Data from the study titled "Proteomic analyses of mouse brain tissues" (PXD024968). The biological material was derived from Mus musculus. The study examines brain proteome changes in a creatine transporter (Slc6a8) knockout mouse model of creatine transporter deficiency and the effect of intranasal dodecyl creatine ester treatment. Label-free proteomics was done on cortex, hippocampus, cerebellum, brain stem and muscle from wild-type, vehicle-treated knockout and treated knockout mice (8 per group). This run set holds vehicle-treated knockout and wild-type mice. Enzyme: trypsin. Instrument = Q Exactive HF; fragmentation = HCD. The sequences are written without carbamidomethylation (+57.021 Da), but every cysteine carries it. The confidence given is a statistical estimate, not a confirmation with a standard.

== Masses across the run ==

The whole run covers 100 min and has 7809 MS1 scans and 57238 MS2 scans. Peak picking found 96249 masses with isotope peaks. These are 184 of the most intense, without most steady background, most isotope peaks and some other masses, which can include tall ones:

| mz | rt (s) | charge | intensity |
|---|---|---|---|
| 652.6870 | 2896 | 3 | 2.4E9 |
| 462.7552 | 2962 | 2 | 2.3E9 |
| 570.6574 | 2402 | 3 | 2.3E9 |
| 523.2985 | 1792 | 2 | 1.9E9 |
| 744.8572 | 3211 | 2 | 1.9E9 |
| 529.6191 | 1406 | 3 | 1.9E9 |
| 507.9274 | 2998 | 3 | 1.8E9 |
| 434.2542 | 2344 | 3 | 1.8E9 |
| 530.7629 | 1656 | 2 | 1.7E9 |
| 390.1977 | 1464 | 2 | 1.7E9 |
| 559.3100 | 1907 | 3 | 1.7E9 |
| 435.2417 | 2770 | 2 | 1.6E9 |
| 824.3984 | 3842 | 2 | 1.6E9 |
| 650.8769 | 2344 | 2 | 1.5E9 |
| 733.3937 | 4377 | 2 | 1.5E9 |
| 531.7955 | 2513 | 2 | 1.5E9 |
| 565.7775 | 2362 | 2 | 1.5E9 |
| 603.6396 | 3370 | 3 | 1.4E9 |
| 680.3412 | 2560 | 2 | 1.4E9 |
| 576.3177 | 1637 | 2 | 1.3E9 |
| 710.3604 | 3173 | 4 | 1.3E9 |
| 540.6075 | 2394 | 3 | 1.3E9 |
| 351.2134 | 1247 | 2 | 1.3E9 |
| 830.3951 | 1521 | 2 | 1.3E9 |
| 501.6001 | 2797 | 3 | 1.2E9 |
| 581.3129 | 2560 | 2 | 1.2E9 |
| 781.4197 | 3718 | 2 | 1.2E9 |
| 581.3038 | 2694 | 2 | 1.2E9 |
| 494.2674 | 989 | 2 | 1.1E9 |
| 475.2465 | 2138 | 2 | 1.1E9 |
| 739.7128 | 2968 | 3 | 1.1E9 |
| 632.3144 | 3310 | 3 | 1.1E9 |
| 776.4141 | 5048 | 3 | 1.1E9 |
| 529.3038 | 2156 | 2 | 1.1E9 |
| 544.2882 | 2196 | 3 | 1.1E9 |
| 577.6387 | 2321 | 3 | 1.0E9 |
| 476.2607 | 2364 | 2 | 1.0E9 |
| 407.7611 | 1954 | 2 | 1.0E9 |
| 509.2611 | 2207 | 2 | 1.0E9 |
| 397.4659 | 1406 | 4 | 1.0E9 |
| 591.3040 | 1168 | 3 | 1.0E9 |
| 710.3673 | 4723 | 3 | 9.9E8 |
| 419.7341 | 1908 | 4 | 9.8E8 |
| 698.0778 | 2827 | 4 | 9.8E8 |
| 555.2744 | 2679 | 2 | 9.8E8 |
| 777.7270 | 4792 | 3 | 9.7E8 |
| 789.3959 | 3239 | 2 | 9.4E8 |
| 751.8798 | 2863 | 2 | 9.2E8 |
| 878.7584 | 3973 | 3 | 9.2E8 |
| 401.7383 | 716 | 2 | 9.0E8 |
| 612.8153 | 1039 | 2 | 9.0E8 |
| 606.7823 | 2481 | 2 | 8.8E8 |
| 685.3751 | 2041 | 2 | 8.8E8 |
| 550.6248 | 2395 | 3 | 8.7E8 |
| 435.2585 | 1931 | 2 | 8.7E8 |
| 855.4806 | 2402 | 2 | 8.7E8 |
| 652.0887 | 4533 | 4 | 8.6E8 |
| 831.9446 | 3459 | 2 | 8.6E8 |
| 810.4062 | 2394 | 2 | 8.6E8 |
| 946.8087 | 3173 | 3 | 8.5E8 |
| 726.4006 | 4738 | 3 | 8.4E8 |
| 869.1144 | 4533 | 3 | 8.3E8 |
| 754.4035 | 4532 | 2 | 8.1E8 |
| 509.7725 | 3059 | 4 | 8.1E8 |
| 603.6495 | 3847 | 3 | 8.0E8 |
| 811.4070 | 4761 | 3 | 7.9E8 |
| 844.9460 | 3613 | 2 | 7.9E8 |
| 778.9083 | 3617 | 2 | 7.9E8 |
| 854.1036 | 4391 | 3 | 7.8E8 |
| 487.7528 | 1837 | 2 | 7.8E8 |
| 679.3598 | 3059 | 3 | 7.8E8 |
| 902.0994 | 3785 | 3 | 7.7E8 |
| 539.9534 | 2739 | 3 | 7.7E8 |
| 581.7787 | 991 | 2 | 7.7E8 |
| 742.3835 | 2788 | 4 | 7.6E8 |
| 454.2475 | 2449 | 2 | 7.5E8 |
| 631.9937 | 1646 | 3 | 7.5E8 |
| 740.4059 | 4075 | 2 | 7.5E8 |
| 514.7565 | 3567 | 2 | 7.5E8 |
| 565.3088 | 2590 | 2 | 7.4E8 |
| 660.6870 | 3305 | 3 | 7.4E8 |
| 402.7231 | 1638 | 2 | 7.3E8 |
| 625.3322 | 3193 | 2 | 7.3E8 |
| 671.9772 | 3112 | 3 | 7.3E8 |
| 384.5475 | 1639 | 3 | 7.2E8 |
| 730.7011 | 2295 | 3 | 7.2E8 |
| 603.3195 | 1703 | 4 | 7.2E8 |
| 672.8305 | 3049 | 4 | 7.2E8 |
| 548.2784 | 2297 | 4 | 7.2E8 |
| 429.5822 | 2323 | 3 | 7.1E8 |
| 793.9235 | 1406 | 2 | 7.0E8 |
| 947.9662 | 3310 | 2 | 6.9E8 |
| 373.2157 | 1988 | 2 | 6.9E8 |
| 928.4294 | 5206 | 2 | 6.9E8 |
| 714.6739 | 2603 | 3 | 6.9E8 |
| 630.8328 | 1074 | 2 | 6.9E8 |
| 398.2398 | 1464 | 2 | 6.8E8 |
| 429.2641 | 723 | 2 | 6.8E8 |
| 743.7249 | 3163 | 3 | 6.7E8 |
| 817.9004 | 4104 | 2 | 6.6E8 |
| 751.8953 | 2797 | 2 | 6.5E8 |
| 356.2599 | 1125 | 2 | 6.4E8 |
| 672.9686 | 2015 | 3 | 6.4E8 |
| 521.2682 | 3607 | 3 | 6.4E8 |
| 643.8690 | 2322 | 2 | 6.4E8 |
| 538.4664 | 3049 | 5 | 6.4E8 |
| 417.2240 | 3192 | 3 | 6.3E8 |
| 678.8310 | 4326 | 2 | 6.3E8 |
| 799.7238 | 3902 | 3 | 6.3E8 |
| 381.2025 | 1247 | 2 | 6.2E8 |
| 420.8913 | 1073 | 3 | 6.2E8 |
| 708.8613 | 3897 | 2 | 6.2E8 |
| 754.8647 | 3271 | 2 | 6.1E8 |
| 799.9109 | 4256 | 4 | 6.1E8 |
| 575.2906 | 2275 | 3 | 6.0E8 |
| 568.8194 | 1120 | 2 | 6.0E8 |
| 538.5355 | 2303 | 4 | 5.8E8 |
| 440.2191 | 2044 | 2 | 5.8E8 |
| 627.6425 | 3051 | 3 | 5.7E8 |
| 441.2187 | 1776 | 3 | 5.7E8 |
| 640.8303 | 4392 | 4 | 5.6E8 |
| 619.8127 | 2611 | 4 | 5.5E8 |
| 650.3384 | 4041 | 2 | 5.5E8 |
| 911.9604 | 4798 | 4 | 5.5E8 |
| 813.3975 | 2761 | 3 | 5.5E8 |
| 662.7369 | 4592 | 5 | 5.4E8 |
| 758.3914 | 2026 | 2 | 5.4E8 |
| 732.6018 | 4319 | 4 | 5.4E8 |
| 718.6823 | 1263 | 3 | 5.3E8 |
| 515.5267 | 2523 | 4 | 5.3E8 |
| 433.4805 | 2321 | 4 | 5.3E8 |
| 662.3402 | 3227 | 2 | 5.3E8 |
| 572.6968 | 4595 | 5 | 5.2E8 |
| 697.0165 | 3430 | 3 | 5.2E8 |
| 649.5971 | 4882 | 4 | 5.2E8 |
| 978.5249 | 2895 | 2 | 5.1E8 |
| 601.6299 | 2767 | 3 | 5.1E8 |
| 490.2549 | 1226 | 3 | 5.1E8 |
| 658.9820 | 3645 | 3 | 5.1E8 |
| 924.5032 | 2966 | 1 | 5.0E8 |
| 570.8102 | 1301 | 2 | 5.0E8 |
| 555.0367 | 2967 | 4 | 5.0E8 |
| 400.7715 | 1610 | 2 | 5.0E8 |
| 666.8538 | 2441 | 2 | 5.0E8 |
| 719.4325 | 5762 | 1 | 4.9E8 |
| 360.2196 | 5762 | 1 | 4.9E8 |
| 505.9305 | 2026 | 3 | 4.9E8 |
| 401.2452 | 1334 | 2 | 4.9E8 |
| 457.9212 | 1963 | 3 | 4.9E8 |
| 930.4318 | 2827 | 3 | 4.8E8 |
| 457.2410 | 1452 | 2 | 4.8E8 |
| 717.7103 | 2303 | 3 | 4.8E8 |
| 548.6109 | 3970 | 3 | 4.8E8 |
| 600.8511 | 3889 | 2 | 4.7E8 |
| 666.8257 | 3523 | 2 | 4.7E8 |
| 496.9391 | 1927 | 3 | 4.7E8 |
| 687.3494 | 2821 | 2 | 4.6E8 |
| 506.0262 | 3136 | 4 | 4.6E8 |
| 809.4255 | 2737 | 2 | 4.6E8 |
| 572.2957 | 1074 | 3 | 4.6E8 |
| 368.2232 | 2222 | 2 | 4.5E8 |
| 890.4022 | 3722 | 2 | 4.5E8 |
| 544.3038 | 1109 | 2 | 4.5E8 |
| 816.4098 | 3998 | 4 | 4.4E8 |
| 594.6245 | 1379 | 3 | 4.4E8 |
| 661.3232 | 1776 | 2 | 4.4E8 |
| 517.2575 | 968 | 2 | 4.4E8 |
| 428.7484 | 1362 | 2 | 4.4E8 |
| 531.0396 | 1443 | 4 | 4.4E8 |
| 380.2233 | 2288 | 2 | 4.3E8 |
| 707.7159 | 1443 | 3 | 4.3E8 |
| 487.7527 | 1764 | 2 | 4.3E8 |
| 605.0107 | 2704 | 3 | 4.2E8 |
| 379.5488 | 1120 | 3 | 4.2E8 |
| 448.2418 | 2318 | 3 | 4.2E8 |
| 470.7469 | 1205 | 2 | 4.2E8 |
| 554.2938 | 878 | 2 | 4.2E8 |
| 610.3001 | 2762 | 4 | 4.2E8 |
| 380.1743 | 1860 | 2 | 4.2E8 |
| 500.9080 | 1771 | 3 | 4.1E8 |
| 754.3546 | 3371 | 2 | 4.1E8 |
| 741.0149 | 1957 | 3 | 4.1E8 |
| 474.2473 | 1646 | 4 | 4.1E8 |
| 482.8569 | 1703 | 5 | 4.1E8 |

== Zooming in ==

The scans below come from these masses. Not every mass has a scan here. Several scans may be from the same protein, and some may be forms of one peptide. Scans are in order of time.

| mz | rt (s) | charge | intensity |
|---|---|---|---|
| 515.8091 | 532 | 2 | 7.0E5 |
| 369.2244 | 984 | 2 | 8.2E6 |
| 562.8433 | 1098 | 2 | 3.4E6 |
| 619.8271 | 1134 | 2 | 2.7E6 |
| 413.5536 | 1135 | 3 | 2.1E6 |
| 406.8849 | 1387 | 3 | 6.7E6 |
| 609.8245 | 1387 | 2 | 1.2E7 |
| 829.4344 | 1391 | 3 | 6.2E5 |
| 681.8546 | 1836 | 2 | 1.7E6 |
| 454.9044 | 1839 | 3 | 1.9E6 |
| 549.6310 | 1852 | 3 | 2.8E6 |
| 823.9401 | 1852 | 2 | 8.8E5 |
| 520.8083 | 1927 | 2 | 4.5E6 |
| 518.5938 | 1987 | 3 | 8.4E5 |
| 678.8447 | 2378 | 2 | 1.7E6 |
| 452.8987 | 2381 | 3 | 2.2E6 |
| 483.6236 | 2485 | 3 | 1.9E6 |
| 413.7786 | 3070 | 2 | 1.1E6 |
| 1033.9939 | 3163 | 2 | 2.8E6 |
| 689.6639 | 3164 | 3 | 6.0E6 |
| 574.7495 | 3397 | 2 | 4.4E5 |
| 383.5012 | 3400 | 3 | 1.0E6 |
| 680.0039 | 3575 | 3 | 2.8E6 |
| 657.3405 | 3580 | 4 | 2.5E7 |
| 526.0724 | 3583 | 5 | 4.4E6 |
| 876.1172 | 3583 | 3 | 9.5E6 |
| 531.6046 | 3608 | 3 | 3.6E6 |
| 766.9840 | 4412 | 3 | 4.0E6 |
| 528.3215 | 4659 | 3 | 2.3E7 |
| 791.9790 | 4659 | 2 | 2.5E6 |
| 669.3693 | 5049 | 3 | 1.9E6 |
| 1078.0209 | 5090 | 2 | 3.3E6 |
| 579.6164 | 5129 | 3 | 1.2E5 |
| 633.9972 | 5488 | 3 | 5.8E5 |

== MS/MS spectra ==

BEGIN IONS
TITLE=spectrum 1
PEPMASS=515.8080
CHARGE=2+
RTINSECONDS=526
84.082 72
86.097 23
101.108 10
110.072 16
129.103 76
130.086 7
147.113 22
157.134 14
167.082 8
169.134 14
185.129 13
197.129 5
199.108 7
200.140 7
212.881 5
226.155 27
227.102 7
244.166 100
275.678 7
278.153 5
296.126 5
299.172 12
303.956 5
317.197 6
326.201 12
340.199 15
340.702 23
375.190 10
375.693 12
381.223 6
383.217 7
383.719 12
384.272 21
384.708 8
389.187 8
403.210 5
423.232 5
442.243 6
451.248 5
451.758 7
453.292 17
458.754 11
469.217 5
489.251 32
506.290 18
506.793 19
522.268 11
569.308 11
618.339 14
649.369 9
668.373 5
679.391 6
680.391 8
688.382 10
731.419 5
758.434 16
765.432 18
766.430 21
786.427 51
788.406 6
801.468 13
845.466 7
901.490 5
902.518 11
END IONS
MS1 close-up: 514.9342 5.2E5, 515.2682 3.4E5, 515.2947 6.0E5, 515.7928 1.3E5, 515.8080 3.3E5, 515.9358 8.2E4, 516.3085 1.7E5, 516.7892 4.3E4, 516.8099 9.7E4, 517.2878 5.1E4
Explained peaks: 84.082 is imm. K-17, 86.097 is imm. L/I, 101.108 is a1, 129.103 is y1-18, 130.086 is y1-17, 147.113 is y1, 278.153 is y2, 451.758 is y8^2, 489.251 is y4, 688.382 is y6, 801.468 is y7, 902.518 is y8
Sequence: KTLAKPNMK
Reliability: 99%
Source protein: Trifunctional enzyme subunit beta, mitochondrial (Hadhb, Q99JY0)

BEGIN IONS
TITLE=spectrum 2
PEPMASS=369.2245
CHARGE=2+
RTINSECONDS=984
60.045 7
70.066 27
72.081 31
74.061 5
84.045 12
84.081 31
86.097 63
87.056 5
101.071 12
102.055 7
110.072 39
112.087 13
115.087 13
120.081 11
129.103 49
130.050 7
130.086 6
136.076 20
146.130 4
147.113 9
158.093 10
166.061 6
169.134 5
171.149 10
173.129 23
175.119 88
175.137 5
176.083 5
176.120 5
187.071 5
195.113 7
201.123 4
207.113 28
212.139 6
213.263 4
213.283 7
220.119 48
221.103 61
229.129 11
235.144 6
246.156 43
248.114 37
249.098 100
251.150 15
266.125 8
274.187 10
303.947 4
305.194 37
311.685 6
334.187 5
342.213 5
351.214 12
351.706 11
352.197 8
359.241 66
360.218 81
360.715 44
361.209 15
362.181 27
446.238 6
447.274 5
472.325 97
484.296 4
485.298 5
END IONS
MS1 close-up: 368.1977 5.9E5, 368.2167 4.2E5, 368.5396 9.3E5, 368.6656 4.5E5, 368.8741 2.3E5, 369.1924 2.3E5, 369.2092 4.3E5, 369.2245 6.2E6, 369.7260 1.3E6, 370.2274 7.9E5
Explained peaks: 86.097 is imm. L/I, 101.071 is a2, 110.072 is imm. H, 112.087 is imm. R-17, 158.093 is y1-17, 175.119 is y1, 176.120 is y1+i, 229.129 is y2-17, 246.156 is y2, 248.114 is b3-18, 251.150 is HI internal, 266.125 is b3, 305.194 is y5^2, 342.213 is y3-17, 359.241 is y3, 360.218 is precursor-18^2, 360.715 is precursor-17^2, 472.325 is y4
Sequence: AGHILAR
Reliability: 40%
Next best: AHGILAR [35%]; something unlisted [25%]
Two adjacent residues could be the other way round.

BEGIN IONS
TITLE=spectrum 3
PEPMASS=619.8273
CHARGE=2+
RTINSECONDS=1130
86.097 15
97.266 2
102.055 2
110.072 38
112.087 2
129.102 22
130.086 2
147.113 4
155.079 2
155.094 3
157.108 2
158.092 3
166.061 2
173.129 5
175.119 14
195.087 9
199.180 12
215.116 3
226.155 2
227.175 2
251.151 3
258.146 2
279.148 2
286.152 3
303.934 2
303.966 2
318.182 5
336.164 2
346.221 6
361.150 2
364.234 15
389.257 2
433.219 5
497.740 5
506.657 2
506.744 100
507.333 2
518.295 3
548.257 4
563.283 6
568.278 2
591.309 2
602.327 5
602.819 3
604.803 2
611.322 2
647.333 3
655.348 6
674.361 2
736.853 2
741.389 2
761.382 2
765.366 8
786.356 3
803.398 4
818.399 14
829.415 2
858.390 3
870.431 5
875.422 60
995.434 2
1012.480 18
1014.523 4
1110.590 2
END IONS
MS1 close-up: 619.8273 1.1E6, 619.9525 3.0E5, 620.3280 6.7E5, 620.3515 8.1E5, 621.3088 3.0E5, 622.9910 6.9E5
Explained peaks: 86.097 is imm. L/I, 102.055 is imm. E, 110.072 is imm. H, 112.087 is imm. R-17, 157.108 is y1-18, 158.092 is y1-17, 175.119 is y1, 195.087 is HG internal, 199.180 is a2, 227.175 is b2, 251.151 is IH internal, 346.221 is b3-18, 364.234 is b3, 497.740 is y9-18^2, 506.744 is y9^2, 518.295 is y4, 563.283 is y10^2, 647.333 is y5, 761.382 is y6, 818.399 is y7, 858.390 is y8-17, 875.422 is y8, 1012.480 is y9
Sequence: LIHGGNEETLR
Reliability: 99%
Source protein: Carnitine O-palmitoyltransferase 2, mitochondrial (Cpt2, P52825)

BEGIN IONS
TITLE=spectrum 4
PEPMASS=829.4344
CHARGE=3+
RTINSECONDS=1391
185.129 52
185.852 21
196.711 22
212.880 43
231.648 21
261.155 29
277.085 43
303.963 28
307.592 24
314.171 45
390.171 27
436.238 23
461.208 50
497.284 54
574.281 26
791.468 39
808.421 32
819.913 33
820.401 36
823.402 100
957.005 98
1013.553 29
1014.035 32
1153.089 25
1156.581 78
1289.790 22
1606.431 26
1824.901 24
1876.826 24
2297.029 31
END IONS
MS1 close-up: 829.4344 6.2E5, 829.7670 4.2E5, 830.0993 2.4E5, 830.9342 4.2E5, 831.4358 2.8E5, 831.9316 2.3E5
Explained peaks: 185.129 is b2, 261.155 is y2, 277.085 is EM[+15.9949] internal, 314.171 is b3, 390.171 is IEM[+15.9949] internal, 461.208 is b4, 497.284 is y4, 574.281 is b5, 823.402 is y7, 957.005 is y18^2, 1013.553 is y19^2, 1156.581 is y10
Sequence: AIEM[+15.9949]LGGELGSKKPVHPNDHVNK
Reliability: 90%
Source protein: Fumarate hydratase, mitochondrial (Fh, P97807)

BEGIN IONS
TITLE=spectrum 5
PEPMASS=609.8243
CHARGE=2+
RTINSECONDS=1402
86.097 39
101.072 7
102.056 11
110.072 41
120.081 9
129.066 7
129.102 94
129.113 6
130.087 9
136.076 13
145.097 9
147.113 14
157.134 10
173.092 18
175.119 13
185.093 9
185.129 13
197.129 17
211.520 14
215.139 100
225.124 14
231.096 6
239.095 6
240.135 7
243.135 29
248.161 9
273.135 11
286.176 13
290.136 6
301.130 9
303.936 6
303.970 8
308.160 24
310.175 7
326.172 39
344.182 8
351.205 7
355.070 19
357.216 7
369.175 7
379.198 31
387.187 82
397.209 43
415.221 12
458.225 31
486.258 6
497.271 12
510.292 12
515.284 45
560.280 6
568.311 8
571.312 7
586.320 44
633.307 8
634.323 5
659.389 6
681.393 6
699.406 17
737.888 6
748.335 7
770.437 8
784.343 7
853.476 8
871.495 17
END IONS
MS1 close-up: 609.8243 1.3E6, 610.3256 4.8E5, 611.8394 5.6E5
Explained peaks: 86.097 is imm. L/I, 101.072 is imm. Q, 102.056 is imm. E, 110.072 is imm. H, 129.102 is y1-18, 130.087 is y1-17, 147.113 is y1, 197.129 is b2-18, 215.139 is b2, 326.172 is b3-18, 344.182 is b3, 369.175 is y3, 497.271 is y4, 634.323 is y5
Sequence: TIEQIHKEAK with a sodium ion in place of a proton (+21.982 Da) (unlocalised)
Reliability: 90%
Source protein: Eukaryotic translation initiation factor 4 gamma 3 (Eif4g3, Q80XI3)

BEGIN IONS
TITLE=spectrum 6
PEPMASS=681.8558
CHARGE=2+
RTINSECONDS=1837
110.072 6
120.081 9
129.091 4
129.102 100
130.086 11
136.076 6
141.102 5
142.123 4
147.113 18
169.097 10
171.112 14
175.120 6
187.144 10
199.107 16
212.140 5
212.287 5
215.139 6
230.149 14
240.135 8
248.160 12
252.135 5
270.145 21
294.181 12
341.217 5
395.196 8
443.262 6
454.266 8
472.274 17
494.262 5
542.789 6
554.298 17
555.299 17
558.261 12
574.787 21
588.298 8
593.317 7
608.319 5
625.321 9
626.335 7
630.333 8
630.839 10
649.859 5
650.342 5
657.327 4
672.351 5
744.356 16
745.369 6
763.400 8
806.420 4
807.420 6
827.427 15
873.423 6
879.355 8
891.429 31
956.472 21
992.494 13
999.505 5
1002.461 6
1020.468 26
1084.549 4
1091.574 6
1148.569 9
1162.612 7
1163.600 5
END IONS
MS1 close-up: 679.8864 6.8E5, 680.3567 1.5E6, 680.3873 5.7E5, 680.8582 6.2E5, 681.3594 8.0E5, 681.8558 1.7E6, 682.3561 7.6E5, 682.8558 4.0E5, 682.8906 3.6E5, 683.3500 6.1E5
Explained peaks: 120.081 is imm. F, 129.102 is y1-18, 130.086 is y1-17, 136.076 is imm. Y, 147.113 is y1, 187.144 is a2, 215.139 is b2, 230.149 is y2-18, 248.160 is y2, 395.196 is y3, 454.266 is b4-18, 472.274 is b4, 494.262 is y4-64, 542.789 is y9-64^2, 558.261 is y4, 574.787 is y9^2, 657.327 is y5, 744.356 is y6, 827.427 is y7-64, 873.423 is y7-18, 891.429 is y7, 956.472 is y8-64, 1002.461 is y8-18, 1020.468 is y8, 1148.569 is y9
Sequence: LTKEFSVYM[+15.9949]TK
Reliability: 99%
Source protein: Aspartate aminotransferase, mitochondrial (Got2, P05202)

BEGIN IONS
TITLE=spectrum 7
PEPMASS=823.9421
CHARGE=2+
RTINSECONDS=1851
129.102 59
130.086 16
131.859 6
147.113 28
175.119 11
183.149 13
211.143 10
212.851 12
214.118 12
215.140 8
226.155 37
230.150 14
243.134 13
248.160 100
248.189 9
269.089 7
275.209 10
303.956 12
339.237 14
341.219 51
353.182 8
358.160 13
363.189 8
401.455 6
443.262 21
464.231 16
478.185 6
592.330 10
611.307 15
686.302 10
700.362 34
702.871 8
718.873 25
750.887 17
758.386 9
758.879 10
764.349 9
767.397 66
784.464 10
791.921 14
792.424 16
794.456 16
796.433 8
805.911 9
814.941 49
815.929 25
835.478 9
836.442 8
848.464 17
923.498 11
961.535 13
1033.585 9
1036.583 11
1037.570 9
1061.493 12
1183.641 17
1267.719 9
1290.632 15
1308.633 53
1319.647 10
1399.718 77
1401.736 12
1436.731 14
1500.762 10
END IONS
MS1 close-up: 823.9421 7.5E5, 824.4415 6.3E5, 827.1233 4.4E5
Explained peaks: 129.102 is y1-18, 130.086 is y1-17, 147.113 is y1, 183.149 is a2, 211.143 is b2, 215.140 is EL-28 internal, 226.155 is PK internal, 230.150 is y2-18, 243.134 is EL internal, 248.160 is y2, 339.237 is b3, 358.160 is DEL internal, 363.189 is y3, 464.231 is y4, 592.330 is b10^2, 611.307 is y5, 700.362 is b12^2, 718.873 is y12^2, 750.887 is b13^2, 758.386 is y13-18^2, 758.879 is y13-17^2, 767.397 is y13^2, 794.456 is b7, 814.941 is precursor-18^2, 923.498 is b8, 1036.583 is b9, 1183.641 is b10, 1290.632 is y11-18, 1308.633 is y11, 1399.718 is b12, 1436.731 is y12, 1500.762 is b13
Sequence: IPKPSRDELFTDTK
Reliability: 99%
Source protein: Carnitine O-palmitoyltransferase 2, mitochondrial (Cpt2, P52825)

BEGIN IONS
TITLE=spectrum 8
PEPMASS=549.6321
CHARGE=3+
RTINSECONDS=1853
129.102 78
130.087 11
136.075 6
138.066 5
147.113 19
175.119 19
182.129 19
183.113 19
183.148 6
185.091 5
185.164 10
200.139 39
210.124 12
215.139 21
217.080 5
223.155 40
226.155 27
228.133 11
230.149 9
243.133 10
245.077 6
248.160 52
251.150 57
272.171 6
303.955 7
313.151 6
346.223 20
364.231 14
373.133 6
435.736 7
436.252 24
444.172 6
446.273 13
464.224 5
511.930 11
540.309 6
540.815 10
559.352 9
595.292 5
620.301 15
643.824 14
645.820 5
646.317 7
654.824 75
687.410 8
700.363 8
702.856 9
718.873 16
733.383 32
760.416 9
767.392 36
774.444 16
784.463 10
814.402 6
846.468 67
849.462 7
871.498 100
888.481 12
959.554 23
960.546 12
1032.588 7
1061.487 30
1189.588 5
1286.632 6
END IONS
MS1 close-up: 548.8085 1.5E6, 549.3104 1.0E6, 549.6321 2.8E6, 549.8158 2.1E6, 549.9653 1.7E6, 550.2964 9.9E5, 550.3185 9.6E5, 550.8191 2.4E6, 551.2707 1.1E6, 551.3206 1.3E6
The same neutral mass as scan 7, at another charge and at about the same time. Shared peaks include that scan's b12^2, y1, y2, y12^2 and y13^2.
Explained peaks: 129.102 is y1-18, 130.087 is y1-17, 147.113 is y1, 183.148 is a2, 230.149 is y2-18, 248.160 is y2, 511.930 is y13^3, 645.820 is y11-18^2, 646.317 is y11-17^2, 654.824 is y11^2, 700.363 is b12^2, 718.873 is y12^2, 767.392 is y13^2
Sequence: IPKPSRDELFTDTK
Reliability: 90%
Source protein: Carnitine O-palmitoyltransferase 2, mitochondrial (Cpt2, P52825)
Further peaks fit a co-eluting peptide: HLIIGVSSDR [z=2] - 175.119 is y1, 251.150 is b2, 364.231 is b3, 620.301 is y6, 733.383 is y7, 846.468 is y8, 959.554 is y9

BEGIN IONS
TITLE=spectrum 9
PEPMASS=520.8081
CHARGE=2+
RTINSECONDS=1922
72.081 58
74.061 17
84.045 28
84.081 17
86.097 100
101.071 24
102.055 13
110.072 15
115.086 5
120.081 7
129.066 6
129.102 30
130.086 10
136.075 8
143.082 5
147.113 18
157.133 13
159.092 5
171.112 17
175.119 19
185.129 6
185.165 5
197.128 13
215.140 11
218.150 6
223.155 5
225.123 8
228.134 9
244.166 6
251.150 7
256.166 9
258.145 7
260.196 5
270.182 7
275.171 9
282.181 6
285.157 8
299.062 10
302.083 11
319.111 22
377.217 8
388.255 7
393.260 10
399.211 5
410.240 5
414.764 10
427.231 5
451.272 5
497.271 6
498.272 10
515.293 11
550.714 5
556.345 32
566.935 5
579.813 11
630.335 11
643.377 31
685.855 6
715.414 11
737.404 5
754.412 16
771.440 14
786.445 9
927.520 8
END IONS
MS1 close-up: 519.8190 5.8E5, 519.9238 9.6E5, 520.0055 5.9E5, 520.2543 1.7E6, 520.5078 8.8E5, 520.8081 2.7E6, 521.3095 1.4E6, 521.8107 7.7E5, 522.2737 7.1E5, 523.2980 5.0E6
Explained peaks: 72.081 is imm. V, 84.045 is imm. Q-17, 84.081 is imm. K-17, 86.097 is imm. L/I, 101.071 is imm. Q, 129.102 is y1-18, 130.086 is y1-17, 147.113 is y1, 157.133 is AL-28 internal, 171.112 is b2, 185.129 is AL internal, 228.134 is VQ internal, 258.145 is y2-17, 270.182 is b3, 275.171 is y2, 282.181 is PAL internal, 285.157 is GVQ internal, 377.217 is y7-18^2, 388.255 is y3, 410.240 is PALQ internal, 556.345 is y5, 643.377 is y6, 754.412 is y7-17, 771.440 is y7, 927.520 is y9
Sequence: LGVQSPALQK
Reliability: 99%
Source protein: Ankyrin repeat domain-containing protein 2 (Ankrd2, Q9WV06)

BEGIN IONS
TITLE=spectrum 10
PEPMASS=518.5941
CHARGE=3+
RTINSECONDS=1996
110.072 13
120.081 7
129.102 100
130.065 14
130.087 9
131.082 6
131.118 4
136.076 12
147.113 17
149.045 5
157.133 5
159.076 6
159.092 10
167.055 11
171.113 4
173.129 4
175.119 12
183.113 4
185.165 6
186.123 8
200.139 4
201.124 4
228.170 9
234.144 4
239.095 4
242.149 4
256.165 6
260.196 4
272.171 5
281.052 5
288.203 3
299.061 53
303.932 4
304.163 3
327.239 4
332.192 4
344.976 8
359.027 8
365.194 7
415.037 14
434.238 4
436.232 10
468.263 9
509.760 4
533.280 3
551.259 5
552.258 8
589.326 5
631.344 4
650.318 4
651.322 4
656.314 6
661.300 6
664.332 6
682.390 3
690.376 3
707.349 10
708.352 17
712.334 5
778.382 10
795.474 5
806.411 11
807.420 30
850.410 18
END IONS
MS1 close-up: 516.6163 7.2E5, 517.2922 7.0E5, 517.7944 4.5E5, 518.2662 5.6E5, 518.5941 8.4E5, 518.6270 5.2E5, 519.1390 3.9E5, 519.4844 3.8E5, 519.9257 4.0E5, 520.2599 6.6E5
Explained peaks: 110.072 is imm. H, 129.102 is y1-18, 130.087 is y1-17, 147.113 is y1, 159.092 is imm. W, 200.139 is a2, 260.196 is y2, 365.194 is b3, 589.326 is y5, 661.300 is b6-17, 690.376 is y6
Sequence: NLHPESWTQSNIK
Reliability: 90%
Source protein: Probable leucine--tRNA ligase, mitochondrial (Lars2, Q8VDC0)

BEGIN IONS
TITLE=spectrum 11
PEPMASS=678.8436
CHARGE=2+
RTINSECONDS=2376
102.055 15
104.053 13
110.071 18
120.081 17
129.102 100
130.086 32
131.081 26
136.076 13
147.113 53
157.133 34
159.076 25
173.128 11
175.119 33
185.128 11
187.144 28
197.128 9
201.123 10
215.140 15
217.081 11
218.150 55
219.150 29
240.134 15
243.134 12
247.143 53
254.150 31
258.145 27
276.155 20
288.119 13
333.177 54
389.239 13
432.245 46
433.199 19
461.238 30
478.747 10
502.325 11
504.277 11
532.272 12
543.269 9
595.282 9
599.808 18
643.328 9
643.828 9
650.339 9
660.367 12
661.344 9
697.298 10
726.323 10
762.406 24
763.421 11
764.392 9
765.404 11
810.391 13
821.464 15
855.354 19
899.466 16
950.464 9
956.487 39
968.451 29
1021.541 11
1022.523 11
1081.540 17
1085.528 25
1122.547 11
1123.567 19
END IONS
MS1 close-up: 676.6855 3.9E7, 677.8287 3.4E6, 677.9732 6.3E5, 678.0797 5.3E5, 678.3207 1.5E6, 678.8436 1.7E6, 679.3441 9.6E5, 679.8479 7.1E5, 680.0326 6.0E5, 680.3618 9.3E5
Explained peaks: 102.055 is imm. E, 104.053 is imm. M, 110.071 is imm. H, 129.102 is y1-18, 130.086 is y1-17, 131.081 is a2, 147.113 is y1, 159.076 is b2, 254.150 is b3-18, 258.145 is y2-18, 276.155 is y2, 389.239 is y3, 478.747 is y8^2, 502.325 is y4, 543.269 is y9^2, 595.282 is b6, 599.808 is y10^2, 643.328 is y11^2, 643.828 is y11^2+i, 726.323 is b7, 762.406 is y6, 899.466 is y7, 956.487 is y8, 968.451 is b9, 1081.540 is b10, 1085.528 is y9
Sequence: ASLEGHMEILEK
Reliability: 99%
Source protein: Ankyrin repeat domain-containing protein 2 (Ankrd2, Q9WV06)

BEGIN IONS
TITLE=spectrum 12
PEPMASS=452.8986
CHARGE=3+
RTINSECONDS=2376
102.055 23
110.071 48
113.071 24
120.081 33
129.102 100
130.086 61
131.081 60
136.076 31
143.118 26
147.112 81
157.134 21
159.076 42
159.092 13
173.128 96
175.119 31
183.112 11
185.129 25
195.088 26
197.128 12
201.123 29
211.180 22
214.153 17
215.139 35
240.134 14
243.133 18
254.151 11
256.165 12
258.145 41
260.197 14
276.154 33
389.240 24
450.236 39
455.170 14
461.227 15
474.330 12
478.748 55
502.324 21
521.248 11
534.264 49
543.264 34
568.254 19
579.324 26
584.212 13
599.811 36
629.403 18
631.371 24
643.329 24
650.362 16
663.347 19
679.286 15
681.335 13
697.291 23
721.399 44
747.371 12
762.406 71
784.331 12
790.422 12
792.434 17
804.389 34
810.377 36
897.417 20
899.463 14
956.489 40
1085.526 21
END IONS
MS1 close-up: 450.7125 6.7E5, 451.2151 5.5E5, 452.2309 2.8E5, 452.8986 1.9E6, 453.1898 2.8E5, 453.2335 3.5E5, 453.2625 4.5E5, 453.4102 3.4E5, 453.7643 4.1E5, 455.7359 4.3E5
The same neutral mass as scan 11, in a different charge state and at about the same time. Shared peaks include scan 11's y6, y7, y8, y8^2, y9, y9^2, y10^2 and y11^2.
Explained peaks: 102.055 is imm. E, 110.071 is imm. H, 129.102 is y1-18, 130.086 is y1-17, 131.081 is a2, 147.112 is y1, 159.076 is b2, 173.128 is SL-28 internal, 183.112 is SL-18 internal, 195.088 is GH internal, 201.123 is SL internal, 215.139 is LE-28 internal, 243.133 is LE internal, 254.151 is b3-18, 258.145 is y2-18, 276.154 is y2, 389.240 is y3, 450.236 is y7^2, 455.170 is EGHM internal, 478.748 is y8^2, 502.324 is y4, 534.264 is y9-18^2, 543.264 is y9^2, 599.811 is y10^2, 631.371 is y5, 643.329 is y11^2, 762.406 is y6, 899.463 is y7, 956.489 is y8, 1085.526 is y9
Sequence: ASLEGHMEILEK
Reliability: 99%
Source protein: Ankyrin repeat domain-containing protein 2 (Ankrd2, Q9WV06)

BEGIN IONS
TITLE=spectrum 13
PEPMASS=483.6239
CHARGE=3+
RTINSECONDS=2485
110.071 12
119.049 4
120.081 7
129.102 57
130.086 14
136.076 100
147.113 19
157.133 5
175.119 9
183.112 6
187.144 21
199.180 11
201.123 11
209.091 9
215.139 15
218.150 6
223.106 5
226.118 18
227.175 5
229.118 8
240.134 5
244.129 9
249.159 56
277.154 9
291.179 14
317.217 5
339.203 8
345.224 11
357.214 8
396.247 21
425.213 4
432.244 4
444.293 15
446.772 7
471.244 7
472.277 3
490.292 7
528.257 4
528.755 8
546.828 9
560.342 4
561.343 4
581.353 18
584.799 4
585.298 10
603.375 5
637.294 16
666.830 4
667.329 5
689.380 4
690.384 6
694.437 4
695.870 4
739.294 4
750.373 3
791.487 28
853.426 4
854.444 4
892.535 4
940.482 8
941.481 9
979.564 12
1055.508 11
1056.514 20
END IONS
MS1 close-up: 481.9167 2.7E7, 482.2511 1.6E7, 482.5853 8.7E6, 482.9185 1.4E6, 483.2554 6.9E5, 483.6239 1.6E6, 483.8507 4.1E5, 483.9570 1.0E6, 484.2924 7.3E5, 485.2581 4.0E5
Explained peaks: 110.071 is imm. H, 175.119 is y1, 226.118 is b2-18, 244.129 is b2, 291.179 is y5^2, 339.203 is b3-18, 345.224 is y3, 357.214 is b3, 396.247 is y7^2, 444.293 is y4, 446.772 is y8^2, 490.292 is y9^2, 546.828 is y10^2, 581.353 is y5, 603.375 is y11^2, 694.437 is y6, 791.487 is y7, 892.535 is y8, 979.564 is y9
Sequence: DKLLSTPLHVAVR
Reliability: 99%
Source protein: Ankyrin repeat domain-containing protein 2 (Ankrd2, Q9WV06)

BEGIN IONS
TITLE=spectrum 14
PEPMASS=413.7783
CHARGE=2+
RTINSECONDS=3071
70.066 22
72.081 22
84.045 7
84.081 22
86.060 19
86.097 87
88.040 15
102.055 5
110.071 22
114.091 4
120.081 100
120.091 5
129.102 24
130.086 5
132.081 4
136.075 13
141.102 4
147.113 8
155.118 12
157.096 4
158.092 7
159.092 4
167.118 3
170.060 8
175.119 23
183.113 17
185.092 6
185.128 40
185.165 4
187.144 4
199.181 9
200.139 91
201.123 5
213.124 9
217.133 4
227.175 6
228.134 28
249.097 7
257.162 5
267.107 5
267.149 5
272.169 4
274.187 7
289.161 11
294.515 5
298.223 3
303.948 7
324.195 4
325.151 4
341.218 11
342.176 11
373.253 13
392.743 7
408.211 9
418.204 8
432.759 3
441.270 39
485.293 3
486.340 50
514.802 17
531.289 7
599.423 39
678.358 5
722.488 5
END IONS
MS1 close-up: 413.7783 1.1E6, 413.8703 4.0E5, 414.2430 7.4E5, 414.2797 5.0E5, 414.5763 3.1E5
Explained peaks: 72.081 is imm. V, 86.097 is imm. L/I, 158.092 is y1-17, 175.119 is y1, 199.181 is LI-28 internal, 200.139 is a2, 227.175 is LI internal, 228.134 is b2, 257.162 is y2-17, 274.187 is y2, 324.195 is b3-17, 341.218 is b3, 373.253 is y3, 486.340 is y4, 599.423 is y5
Sequence: NLILVVR
Reliability: 99%
Source protein: Clathrin heavy chain 1 (Cltc, Q68FD5)

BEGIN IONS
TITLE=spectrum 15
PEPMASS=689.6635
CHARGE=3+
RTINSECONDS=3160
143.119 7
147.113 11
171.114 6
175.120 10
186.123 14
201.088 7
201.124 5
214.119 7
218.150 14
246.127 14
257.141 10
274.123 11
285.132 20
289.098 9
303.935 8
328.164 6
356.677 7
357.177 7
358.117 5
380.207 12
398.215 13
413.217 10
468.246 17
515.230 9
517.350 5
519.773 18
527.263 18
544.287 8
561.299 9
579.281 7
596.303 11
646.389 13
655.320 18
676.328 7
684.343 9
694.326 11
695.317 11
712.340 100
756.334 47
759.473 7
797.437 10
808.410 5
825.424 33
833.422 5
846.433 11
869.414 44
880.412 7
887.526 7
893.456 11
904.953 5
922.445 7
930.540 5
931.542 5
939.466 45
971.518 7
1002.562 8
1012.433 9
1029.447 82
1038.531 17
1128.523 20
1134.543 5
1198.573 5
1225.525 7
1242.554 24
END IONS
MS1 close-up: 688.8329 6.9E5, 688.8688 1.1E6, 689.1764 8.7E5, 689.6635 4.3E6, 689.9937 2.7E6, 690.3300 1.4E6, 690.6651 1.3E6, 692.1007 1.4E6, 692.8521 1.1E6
Explained peaks: 143.119 is GI-28 internal, 147.113 is y1, 171.114 is GI internal, 186.123 is NV-28 internal, 201.124 is y2-17, 214.119 is NV internal, 218.150 is y2, 246.127 is CL-28 internal, 257.141 is a2, 274.123 is CL internal, 285.132 is b2, 289.098 is CQ internal, 328.164 is b5^2, 356.677 is b6^2, 380.207 is b3-18, 398.215 is b3, 413.217 is b7^2, 468.246 is y4, 515.230 is y8^2, 519.773 is b9^2, 527.263 is b4, 579.281 is y5-17, 596.303 is y5, 655.320 is b5, 684.343 is a6, 694.326 is b6-18, 695.317 is b6-17, 712.340 is b6, 756.334 is y6, 808.410 is b7-17, 825.424 is b7, 869.414 is y7, 922.445 is b8-17, 939.466 is b8, 1012.433 is y8-17, 1029.447 is y8, 1038.531 is b9, 1128.523 is y9, 1198.573 is b10, 1225.525 is y10-17, 1242.554 is y10
Sequence: HFIEQGINVCLCQSYAK
Reliability: 99%
Source protein: Aspartate aminotransferase, mitochondrial (Got2, P05202)
Further peaks fit a co-eluting peptide: MKNAYEESLDQLETLKR [z=3] - 175.120 is y1, 646.389 is y5, 759.473 is y6, 887.526 is y7, 1002.562 is y8

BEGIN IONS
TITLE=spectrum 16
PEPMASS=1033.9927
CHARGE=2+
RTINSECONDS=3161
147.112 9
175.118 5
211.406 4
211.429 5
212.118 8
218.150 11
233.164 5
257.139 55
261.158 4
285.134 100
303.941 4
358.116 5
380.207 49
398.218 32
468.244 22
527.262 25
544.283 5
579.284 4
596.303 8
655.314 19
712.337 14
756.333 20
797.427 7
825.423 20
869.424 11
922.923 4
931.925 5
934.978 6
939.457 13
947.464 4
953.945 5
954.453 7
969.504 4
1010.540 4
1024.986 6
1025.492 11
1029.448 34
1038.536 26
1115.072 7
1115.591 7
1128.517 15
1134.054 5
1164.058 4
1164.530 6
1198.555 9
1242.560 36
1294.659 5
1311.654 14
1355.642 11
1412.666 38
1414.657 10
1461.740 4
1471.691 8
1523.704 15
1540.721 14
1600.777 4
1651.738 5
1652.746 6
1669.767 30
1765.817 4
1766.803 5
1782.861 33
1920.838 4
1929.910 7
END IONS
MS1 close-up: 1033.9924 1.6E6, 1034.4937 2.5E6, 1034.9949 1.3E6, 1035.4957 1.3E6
The same neutral mass as scan 15, at another charge and at about the same time. The peaks in common include that scan's y2, y4, y5, y6, y7, y8, y9 and y10.
Explained peaks: 147.112 is y1, 218.150 is y2, 233.164 is FI-28 internal, 257.139 is a2, 261.158 is FI internal, 285.134 is b2, 380.207 is b3-18, 398.218 is b3, 468.244 is y4, 527.262 is b4, 596.303 is y5, 655.314 is b5, 712.337 is b6, 756.333 is y6, 797.427 is a7, 825.423 is b7, 869.424 is y7, 939.457 is b8, 1010.540 is a9, 1024.986 is precursor-18^2, 1025.492 is precursor-18^2+i, 1029.448 is y8, 1038.536 is b9, 1128.517 is y9, 1198.555 is b10, 1242.560 is y10, 1311.654 is b11, 1355.642 is y11, 1412.666 is y12, 1471.691 is b12, 1523.704 is y13-17, 1540.721 is y13, 1651.738 is y14-18, 1652.746 is y14-17, 1669.767 is y14, 1765.817 is y15-17, 1782.861 is y15, 1929.910 is y16
Sequence: HFIEQGINVCLCQSYAK
Reliability: 99%
Source protein: Aspartate aminotransferase, mitochondrial (Got2, P05202)

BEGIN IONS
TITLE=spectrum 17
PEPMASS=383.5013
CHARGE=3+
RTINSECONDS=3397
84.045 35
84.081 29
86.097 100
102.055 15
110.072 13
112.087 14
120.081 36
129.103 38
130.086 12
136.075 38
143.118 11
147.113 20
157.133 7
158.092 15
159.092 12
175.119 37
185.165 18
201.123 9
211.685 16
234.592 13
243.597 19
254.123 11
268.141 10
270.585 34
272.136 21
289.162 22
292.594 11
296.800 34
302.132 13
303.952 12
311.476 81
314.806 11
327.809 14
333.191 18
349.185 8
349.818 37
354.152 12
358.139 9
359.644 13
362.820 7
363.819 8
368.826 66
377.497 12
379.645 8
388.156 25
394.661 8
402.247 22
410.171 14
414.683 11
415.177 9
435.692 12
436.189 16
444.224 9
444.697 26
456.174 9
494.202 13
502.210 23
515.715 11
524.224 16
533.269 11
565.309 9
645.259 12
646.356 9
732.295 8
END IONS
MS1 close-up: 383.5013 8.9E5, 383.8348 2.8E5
Explained peaks: 86.097 is imm. L/I, 112.087 is imm. R-17, 136.075 is imm. Y, 158.092 is y1-17, 175.119 is y1, 272.136 is y2-17, 289.162 is y2, 311.476 is y7^3, 349.818 is y8^3, 359.644 is y5^2, 377.497 is precursor-18^3, 402.247 is y3, 410.171 is y6^2, 515.715 is y8-17^2, 524.224 is y8^2, 565.309 is y4
Sequence: TDLTDYLNR plus a calcium ion in place of two protons (+37.947 Da), site not determined
Reliability: 90%
Source protein: Cytochrome b-c1 complex subunit 1, mitochondrial (Uqcrc1, Q9CZ13)

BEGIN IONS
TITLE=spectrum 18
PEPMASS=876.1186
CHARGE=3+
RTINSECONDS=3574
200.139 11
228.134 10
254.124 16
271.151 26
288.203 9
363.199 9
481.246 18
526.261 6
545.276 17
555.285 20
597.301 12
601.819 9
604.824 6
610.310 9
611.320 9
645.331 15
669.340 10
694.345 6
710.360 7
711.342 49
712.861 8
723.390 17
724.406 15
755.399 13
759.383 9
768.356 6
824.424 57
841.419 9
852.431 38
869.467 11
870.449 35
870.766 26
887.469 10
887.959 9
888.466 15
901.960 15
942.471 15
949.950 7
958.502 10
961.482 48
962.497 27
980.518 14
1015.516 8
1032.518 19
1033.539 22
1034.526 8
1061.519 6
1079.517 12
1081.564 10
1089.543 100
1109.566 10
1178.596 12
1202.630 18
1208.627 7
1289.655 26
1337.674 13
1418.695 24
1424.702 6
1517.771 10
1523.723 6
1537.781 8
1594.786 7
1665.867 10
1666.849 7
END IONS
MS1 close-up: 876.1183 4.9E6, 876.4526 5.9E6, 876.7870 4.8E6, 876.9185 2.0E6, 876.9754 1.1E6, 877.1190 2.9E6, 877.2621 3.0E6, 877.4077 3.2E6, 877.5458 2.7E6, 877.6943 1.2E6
Explained peaks: 200.139 is LN-28 internal, 228.134 is LN internal, 254.124 is b2-17, 271.151 is b2, 363.199 is y3, 481.246 is y8^2, 526.261 is y4, 545.276 is y10^2, 555.285 is b10^2, 597.301 is y5, 601.819 is y11^2, 604.824 is b11^2, 610.310 is b6, 645.331 is y12^2, 669.340 is b12^2, 711.342 is y6, 712.861 is b13^2, 723.390 is b7, 759.383 is y14^2, 824.424 is y7, 852.431 is b8, 870.449 is precursor-17^3, 887.959 is y16^2, 888.466 is y16^2+i, 901.960 is b17^2, 958.502 is b18^2, 961.482 is y8, 980.518 is b9, 1015.516 is b19^2, 1032.518 is y9, 1089.543 is y10, 1109.566 is b10, 1178.596 is y22^2, 1202.630 is y11, 1208.627 is b11, 1289.655 is y12, 1337.674 is b12, 1418.695 is y13, 1424.702 is b13, 1517.771 is y14, 1537.781 is b14, 1665.867 is b16
Sequence: NRPGNALEKEVESIGAHLNAYSTR
Reliability: 99%
Source protein: Cytochrome b-c1 complex subunit 1, mitochondrial (Uqcrc1, Q9CZ13)

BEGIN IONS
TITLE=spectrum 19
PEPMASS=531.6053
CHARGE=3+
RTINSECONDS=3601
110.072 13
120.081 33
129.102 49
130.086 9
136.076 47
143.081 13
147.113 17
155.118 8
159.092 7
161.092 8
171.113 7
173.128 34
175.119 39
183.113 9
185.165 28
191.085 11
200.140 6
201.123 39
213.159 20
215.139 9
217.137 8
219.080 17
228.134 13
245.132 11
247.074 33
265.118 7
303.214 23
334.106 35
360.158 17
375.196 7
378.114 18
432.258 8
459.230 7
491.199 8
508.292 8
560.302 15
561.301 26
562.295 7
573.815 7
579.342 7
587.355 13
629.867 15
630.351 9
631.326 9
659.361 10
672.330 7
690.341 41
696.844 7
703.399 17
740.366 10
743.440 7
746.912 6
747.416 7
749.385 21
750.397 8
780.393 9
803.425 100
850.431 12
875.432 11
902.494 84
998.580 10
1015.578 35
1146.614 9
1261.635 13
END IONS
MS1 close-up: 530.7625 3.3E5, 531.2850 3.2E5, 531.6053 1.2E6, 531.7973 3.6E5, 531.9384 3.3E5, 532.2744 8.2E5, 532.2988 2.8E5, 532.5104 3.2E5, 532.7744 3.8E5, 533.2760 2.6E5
Explained peaks: 173.128 is a2, 175.119 is y1, 183.113 is b2-18, 185.165 is LV-28 internal, 191.085 is SM-28 internal, 201.123 is b2, 213.159 is LV internal, 217.137 is ML-28 internal, 219.080 is SM internal, 245.132 is ML internal, 247.074 is MD internal, 303.214 is y2, 334.106 is SMD internal, 360.158 is DML internal, 378.114 is MDM internal, 432.258 is y3, 459.230 is DMLV internal, 491.199 is MDML internal, 508.292 is y8^2, 561.301 is y4, 573.815 is y9^2, 631.326 is y10^2, 672.330 is y5-18, 690.341 is y5, 696.844 is y11^2, 740.366 is y12^2, 803.425 is y6, 902.494 is y7, 1015.578 is y8, 1146.614 is y9, 1261.635 is y10
Sequence: LSMDMLVLEEEKR
Reliability: 99%
Source protein: Ankyrin repeat domain-containing protein 2 (Ankrd2, Q9WV06)

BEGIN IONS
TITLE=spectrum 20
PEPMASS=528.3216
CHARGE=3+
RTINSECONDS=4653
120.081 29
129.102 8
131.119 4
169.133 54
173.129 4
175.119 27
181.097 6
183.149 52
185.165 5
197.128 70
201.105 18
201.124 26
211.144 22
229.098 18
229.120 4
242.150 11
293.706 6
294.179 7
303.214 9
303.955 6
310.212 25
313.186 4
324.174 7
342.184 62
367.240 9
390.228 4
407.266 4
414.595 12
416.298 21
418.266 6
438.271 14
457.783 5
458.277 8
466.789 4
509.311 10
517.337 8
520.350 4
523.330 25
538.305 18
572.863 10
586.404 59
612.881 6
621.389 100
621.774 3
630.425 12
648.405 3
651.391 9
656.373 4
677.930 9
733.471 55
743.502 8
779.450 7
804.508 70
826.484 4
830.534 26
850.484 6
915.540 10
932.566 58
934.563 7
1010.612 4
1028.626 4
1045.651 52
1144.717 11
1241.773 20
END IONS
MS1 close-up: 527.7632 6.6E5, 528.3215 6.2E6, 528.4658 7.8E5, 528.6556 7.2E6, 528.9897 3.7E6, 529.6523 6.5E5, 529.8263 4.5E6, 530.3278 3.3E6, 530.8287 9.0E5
Explained peaks: 120.081 is imm. F, 169.133 is PV-28 internal, 175.119 is y1, 183.149 is PI-28 internal, 197.128 is PV internal, 201.105 is a2, 211.144 is PI internal, 229.098 is b2, 242.150 is IQ internal, 293.706 is y5^2, 303.214 is y2, 310.212 is IPV internal, 313.186 is IQA internal, 324.174 is b3-18, 342.184 is b3, 367.240 is y6^2, 407.266 is PIPV internal, 414.595 is y11^3, 416.298 is y3, 438.271 is PVIQ internal, 458.277 is y8-17^2, 466.789 is y8^2, 509.311 is PVIQA internal, 520.350 is PIPVI internal, 523.330 is y9^2, 538.305 is b5, 572.863 is y10^2, 586.404 is y5, 612.881 is y11-17^2, 621.389 is y11^2, 648.405 is PIPVIQ internal, 651.391 is b6, 656.373 is PVIQAF internal, 677.930 is y12^2, 733.471 is y6, 779.450 is b7, 804.508 is y7, 850.484 is b8, 915.540 is y8-17, 932.566 is y8, 1028.626 is y9-17, 1045.651 is y9, 1144.717 is y10, 1241.773 is y11
Sequence: MPIPVIQAFGILKR
Reliability: 99%
Source protein: Fumarate hydratase, mitochondrial (Fh, P97807)

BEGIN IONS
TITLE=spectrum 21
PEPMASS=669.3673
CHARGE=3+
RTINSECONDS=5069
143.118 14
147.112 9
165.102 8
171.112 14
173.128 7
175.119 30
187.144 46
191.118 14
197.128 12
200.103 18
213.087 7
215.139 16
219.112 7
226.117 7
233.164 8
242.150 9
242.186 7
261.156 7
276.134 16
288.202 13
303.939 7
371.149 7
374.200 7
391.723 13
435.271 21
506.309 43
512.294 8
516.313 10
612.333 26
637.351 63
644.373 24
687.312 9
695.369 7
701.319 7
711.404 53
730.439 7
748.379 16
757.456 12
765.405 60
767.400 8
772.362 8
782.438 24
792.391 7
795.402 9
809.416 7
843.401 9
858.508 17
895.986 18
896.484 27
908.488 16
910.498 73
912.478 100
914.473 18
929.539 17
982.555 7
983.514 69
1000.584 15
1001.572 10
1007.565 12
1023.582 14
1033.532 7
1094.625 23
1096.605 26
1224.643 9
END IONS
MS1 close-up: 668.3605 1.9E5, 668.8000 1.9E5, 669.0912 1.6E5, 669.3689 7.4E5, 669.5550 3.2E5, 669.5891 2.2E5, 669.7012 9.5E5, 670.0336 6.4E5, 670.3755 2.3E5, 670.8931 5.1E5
Explained peaks: 143.118 is AV-28 internal, 171.112 is AV internal, 175.119 is y1, 191.118 is AF-28 internal, 200.103 is AQ internal, 213.087 is PD internal, 219.112 is AF internal, 242.150 is QL internal, 242.186 is b2, 276.134 is FQ internal, 288.202 is y2, 391.723 is b8^2, 435.271 is y3, 506.309 is y4, 512.294 is b10^2, 612.333 is b6, 637.351 is y5, 711.404 is b7, 748.379 is y6-17, 765.405 is y6, 782.438 is b8, 910.498 is b9, 912.478 is y7, 983.514 is y8, 1023.582 is b10, 1094.625 is b11, 1096.605 is y9, 1224.643 is y10
Sequence: KLSPDAVAQLAFQMAFLR
Reliability: 99%
Source protein: Carnitine O-palmitoyltransferase 2, mitochondrial (Cpt2, P52825)

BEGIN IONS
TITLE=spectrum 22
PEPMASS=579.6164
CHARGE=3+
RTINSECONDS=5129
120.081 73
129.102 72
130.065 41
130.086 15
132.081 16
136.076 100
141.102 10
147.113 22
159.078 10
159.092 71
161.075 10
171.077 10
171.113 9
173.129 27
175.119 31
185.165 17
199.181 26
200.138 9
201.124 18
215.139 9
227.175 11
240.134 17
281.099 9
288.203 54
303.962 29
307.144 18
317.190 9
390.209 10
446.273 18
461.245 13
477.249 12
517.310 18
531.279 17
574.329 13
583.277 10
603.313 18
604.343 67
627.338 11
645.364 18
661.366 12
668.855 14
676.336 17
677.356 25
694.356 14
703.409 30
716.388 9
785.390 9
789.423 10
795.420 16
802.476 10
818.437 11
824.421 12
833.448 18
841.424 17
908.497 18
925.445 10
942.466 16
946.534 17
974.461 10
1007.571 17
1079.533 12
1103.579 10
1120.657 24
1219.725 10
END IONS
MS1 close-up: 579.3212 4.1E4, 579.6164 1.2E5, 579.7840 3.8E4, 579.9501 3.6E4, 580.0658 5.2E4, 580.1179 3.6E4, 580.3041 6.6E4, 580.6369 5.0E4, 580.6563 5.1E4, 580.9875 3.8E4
Explained peaks: -
Sequence: unknown

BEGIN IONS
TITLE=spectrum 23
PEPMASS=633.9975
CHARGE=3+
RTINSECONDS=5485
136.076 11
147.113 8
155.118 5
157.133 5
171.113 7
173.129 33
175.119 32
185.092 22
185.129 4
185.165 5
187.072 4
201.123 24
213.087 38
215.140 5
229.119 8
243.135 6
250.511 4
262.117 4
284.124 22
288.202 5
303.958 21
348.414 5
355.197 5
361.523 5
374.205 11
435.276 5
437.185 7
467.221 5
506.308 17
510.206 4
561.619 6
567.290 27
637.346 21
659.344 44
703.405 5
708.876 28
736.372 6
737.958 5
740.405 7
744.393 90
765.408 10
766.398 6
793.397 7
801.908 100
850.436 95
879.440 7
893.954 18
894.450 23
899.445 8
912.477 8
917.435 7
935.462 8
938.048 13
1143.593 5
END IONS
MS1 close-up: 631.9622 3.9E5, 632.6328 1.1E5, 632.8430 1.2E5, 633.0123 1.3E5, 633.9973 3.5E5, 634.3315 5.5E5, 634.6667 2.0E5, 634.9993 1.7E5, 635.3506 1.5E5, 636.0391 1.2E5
Explained peaks: -
Sequence: unidentified

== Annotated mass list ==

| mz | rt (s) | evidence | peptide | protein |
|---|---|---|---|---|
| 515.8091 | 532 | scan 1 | KTLAKPNMK | Hadhb |
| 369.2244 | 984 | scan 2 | AGHILAR (only a guess) | - |
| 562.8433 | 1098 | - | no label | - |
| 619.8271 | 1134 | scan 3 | LIHGGNEETLR | Cpt2 |
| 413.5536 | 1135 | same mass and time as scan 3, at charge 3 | LIHGGNEETLR | Cpt2 |
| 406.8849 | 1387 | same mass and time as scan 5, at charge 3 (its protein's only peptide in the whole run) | TIEQIHKEAK plus a sodium ion in place of a proton (+21.982 Da), site not determined | Eif4g3 (rests on one peptide) |
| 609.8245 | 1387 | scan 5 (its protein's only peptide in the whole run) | TIEQIHKEAK with a sodium ion in place of a proton (+21.982 Da) (unlocalised) | Eif4g3 (rests on one peptide) |
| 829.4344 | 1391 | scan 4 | AIEM[+15.9949]LGGELGSKKPVHPNDHVNK | Fh |
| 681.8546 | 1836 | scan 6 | LTKEFSVYM[+15.9949]TK | Got2 |
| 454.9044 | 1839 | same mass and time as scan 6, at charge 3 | LTKEFSVYM[+15.9949]TK | Got2 |
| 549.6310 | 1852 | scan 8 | IPKPSRDELFTDTK | Cpt2 |
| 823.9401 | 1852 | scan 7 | IPKPSRDELFTDTK | Cpt2 |
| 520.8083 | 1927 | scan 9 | LGVQSPALQK | Ankrd2 |
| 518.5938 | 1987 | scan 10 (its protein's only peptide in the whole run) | NLHPESWTQSNIK | Lars2 (rests on one peptide) |
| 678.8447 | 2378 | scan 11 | ASLEGHMEILEK | Ankrd2 |
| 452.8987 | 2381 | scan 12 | ASLEGHMEILEK | Ankrd2 |
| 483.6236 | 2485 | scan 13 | DKLLSTPLHVAVR | Ankrd2 |
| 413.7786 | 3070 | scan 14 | NLILVVR | Cltc |
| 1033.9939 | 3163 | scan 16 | HFIEQGINVCLCQSYAK | Got2 |
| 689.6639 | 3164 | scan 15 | HFIEQGINVCLCQSYAK | Got2 |
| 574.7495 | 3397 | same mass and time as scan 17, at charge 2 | TDLTDYLNR + a calcium ion in place of two protons (+37.947 Da) (site open) | Uqcrc1 |
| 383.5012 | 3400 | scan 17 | TDLTDYLNR, carrying a calcium ion in place of two protons (+37.947 Da) at an undetermined site | Uqcrc1 |
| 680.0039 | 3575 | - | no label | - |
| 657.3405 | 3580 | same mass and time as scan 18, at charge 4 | NRPGNALEKEVESIGAHLNAYSTR | Uqcrc1 |
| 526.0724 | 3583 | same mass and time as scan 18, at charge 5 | NRPGNALEKEVESIGAHLNAYSTR | Uqcrc1 |
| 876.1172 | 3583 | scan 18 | NRPGNALEKEVESIGAHLNAYSTR | Uqcrc1 |
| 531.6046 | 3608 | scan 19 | LSMDMLVLEEEKR | Ankrd2 |
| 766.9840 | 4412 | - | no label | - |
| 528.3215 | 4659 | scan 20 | MPIPVIQAFGILKR | Fh |
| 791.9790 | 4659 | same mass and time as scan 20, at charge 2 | MPIPVIQAFGILKR | Fh |
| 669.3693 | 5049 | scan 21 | KLSPDAVAQLAFQMAFLR | Cpt2 |
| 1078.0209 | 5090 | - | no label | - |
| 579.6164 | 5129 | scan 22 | no label | - |
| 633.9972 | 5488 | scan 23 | no label | - |

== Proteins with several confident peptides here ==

- Scans 3, 7, 8 and 21: 3 peptides of Carnitine O-palmitoyltransferase 2, mitochondrial (Cpt2, P52825). These scans cover residues 226-239, 306-316 and 460-477 of its 658 residues.
- Scans 4 and 20: 2 peptides of Fumarate hydratase, mitochondrial (Fh, P97807). These scans cover residues 85-98 and 158-180 of its 507 residues.
- Scans 6, 15 and 16: 2 peptides of Aspartate aminotransferase, mitochondrial (Got2, P05202). These scans cover residues 263-279 and 394-404 of its 430 residues.
- Scans 9, 11, 12, 13 and 19: 4 peptides of Ankyrin repeat domain-containing protein 2 (Ankrd2, Q9WV06). These scans cover residues 35-57, 157-168 and 213-225 of its 328 residues.
- Scans 17 and 18: 2 peptides of Cytochrome b-c1 complex subunit 1, mitochondrial (Uqcrc1, Q9CZ13). These scans cover residues 103-126 and 214-222 of its 480 residues.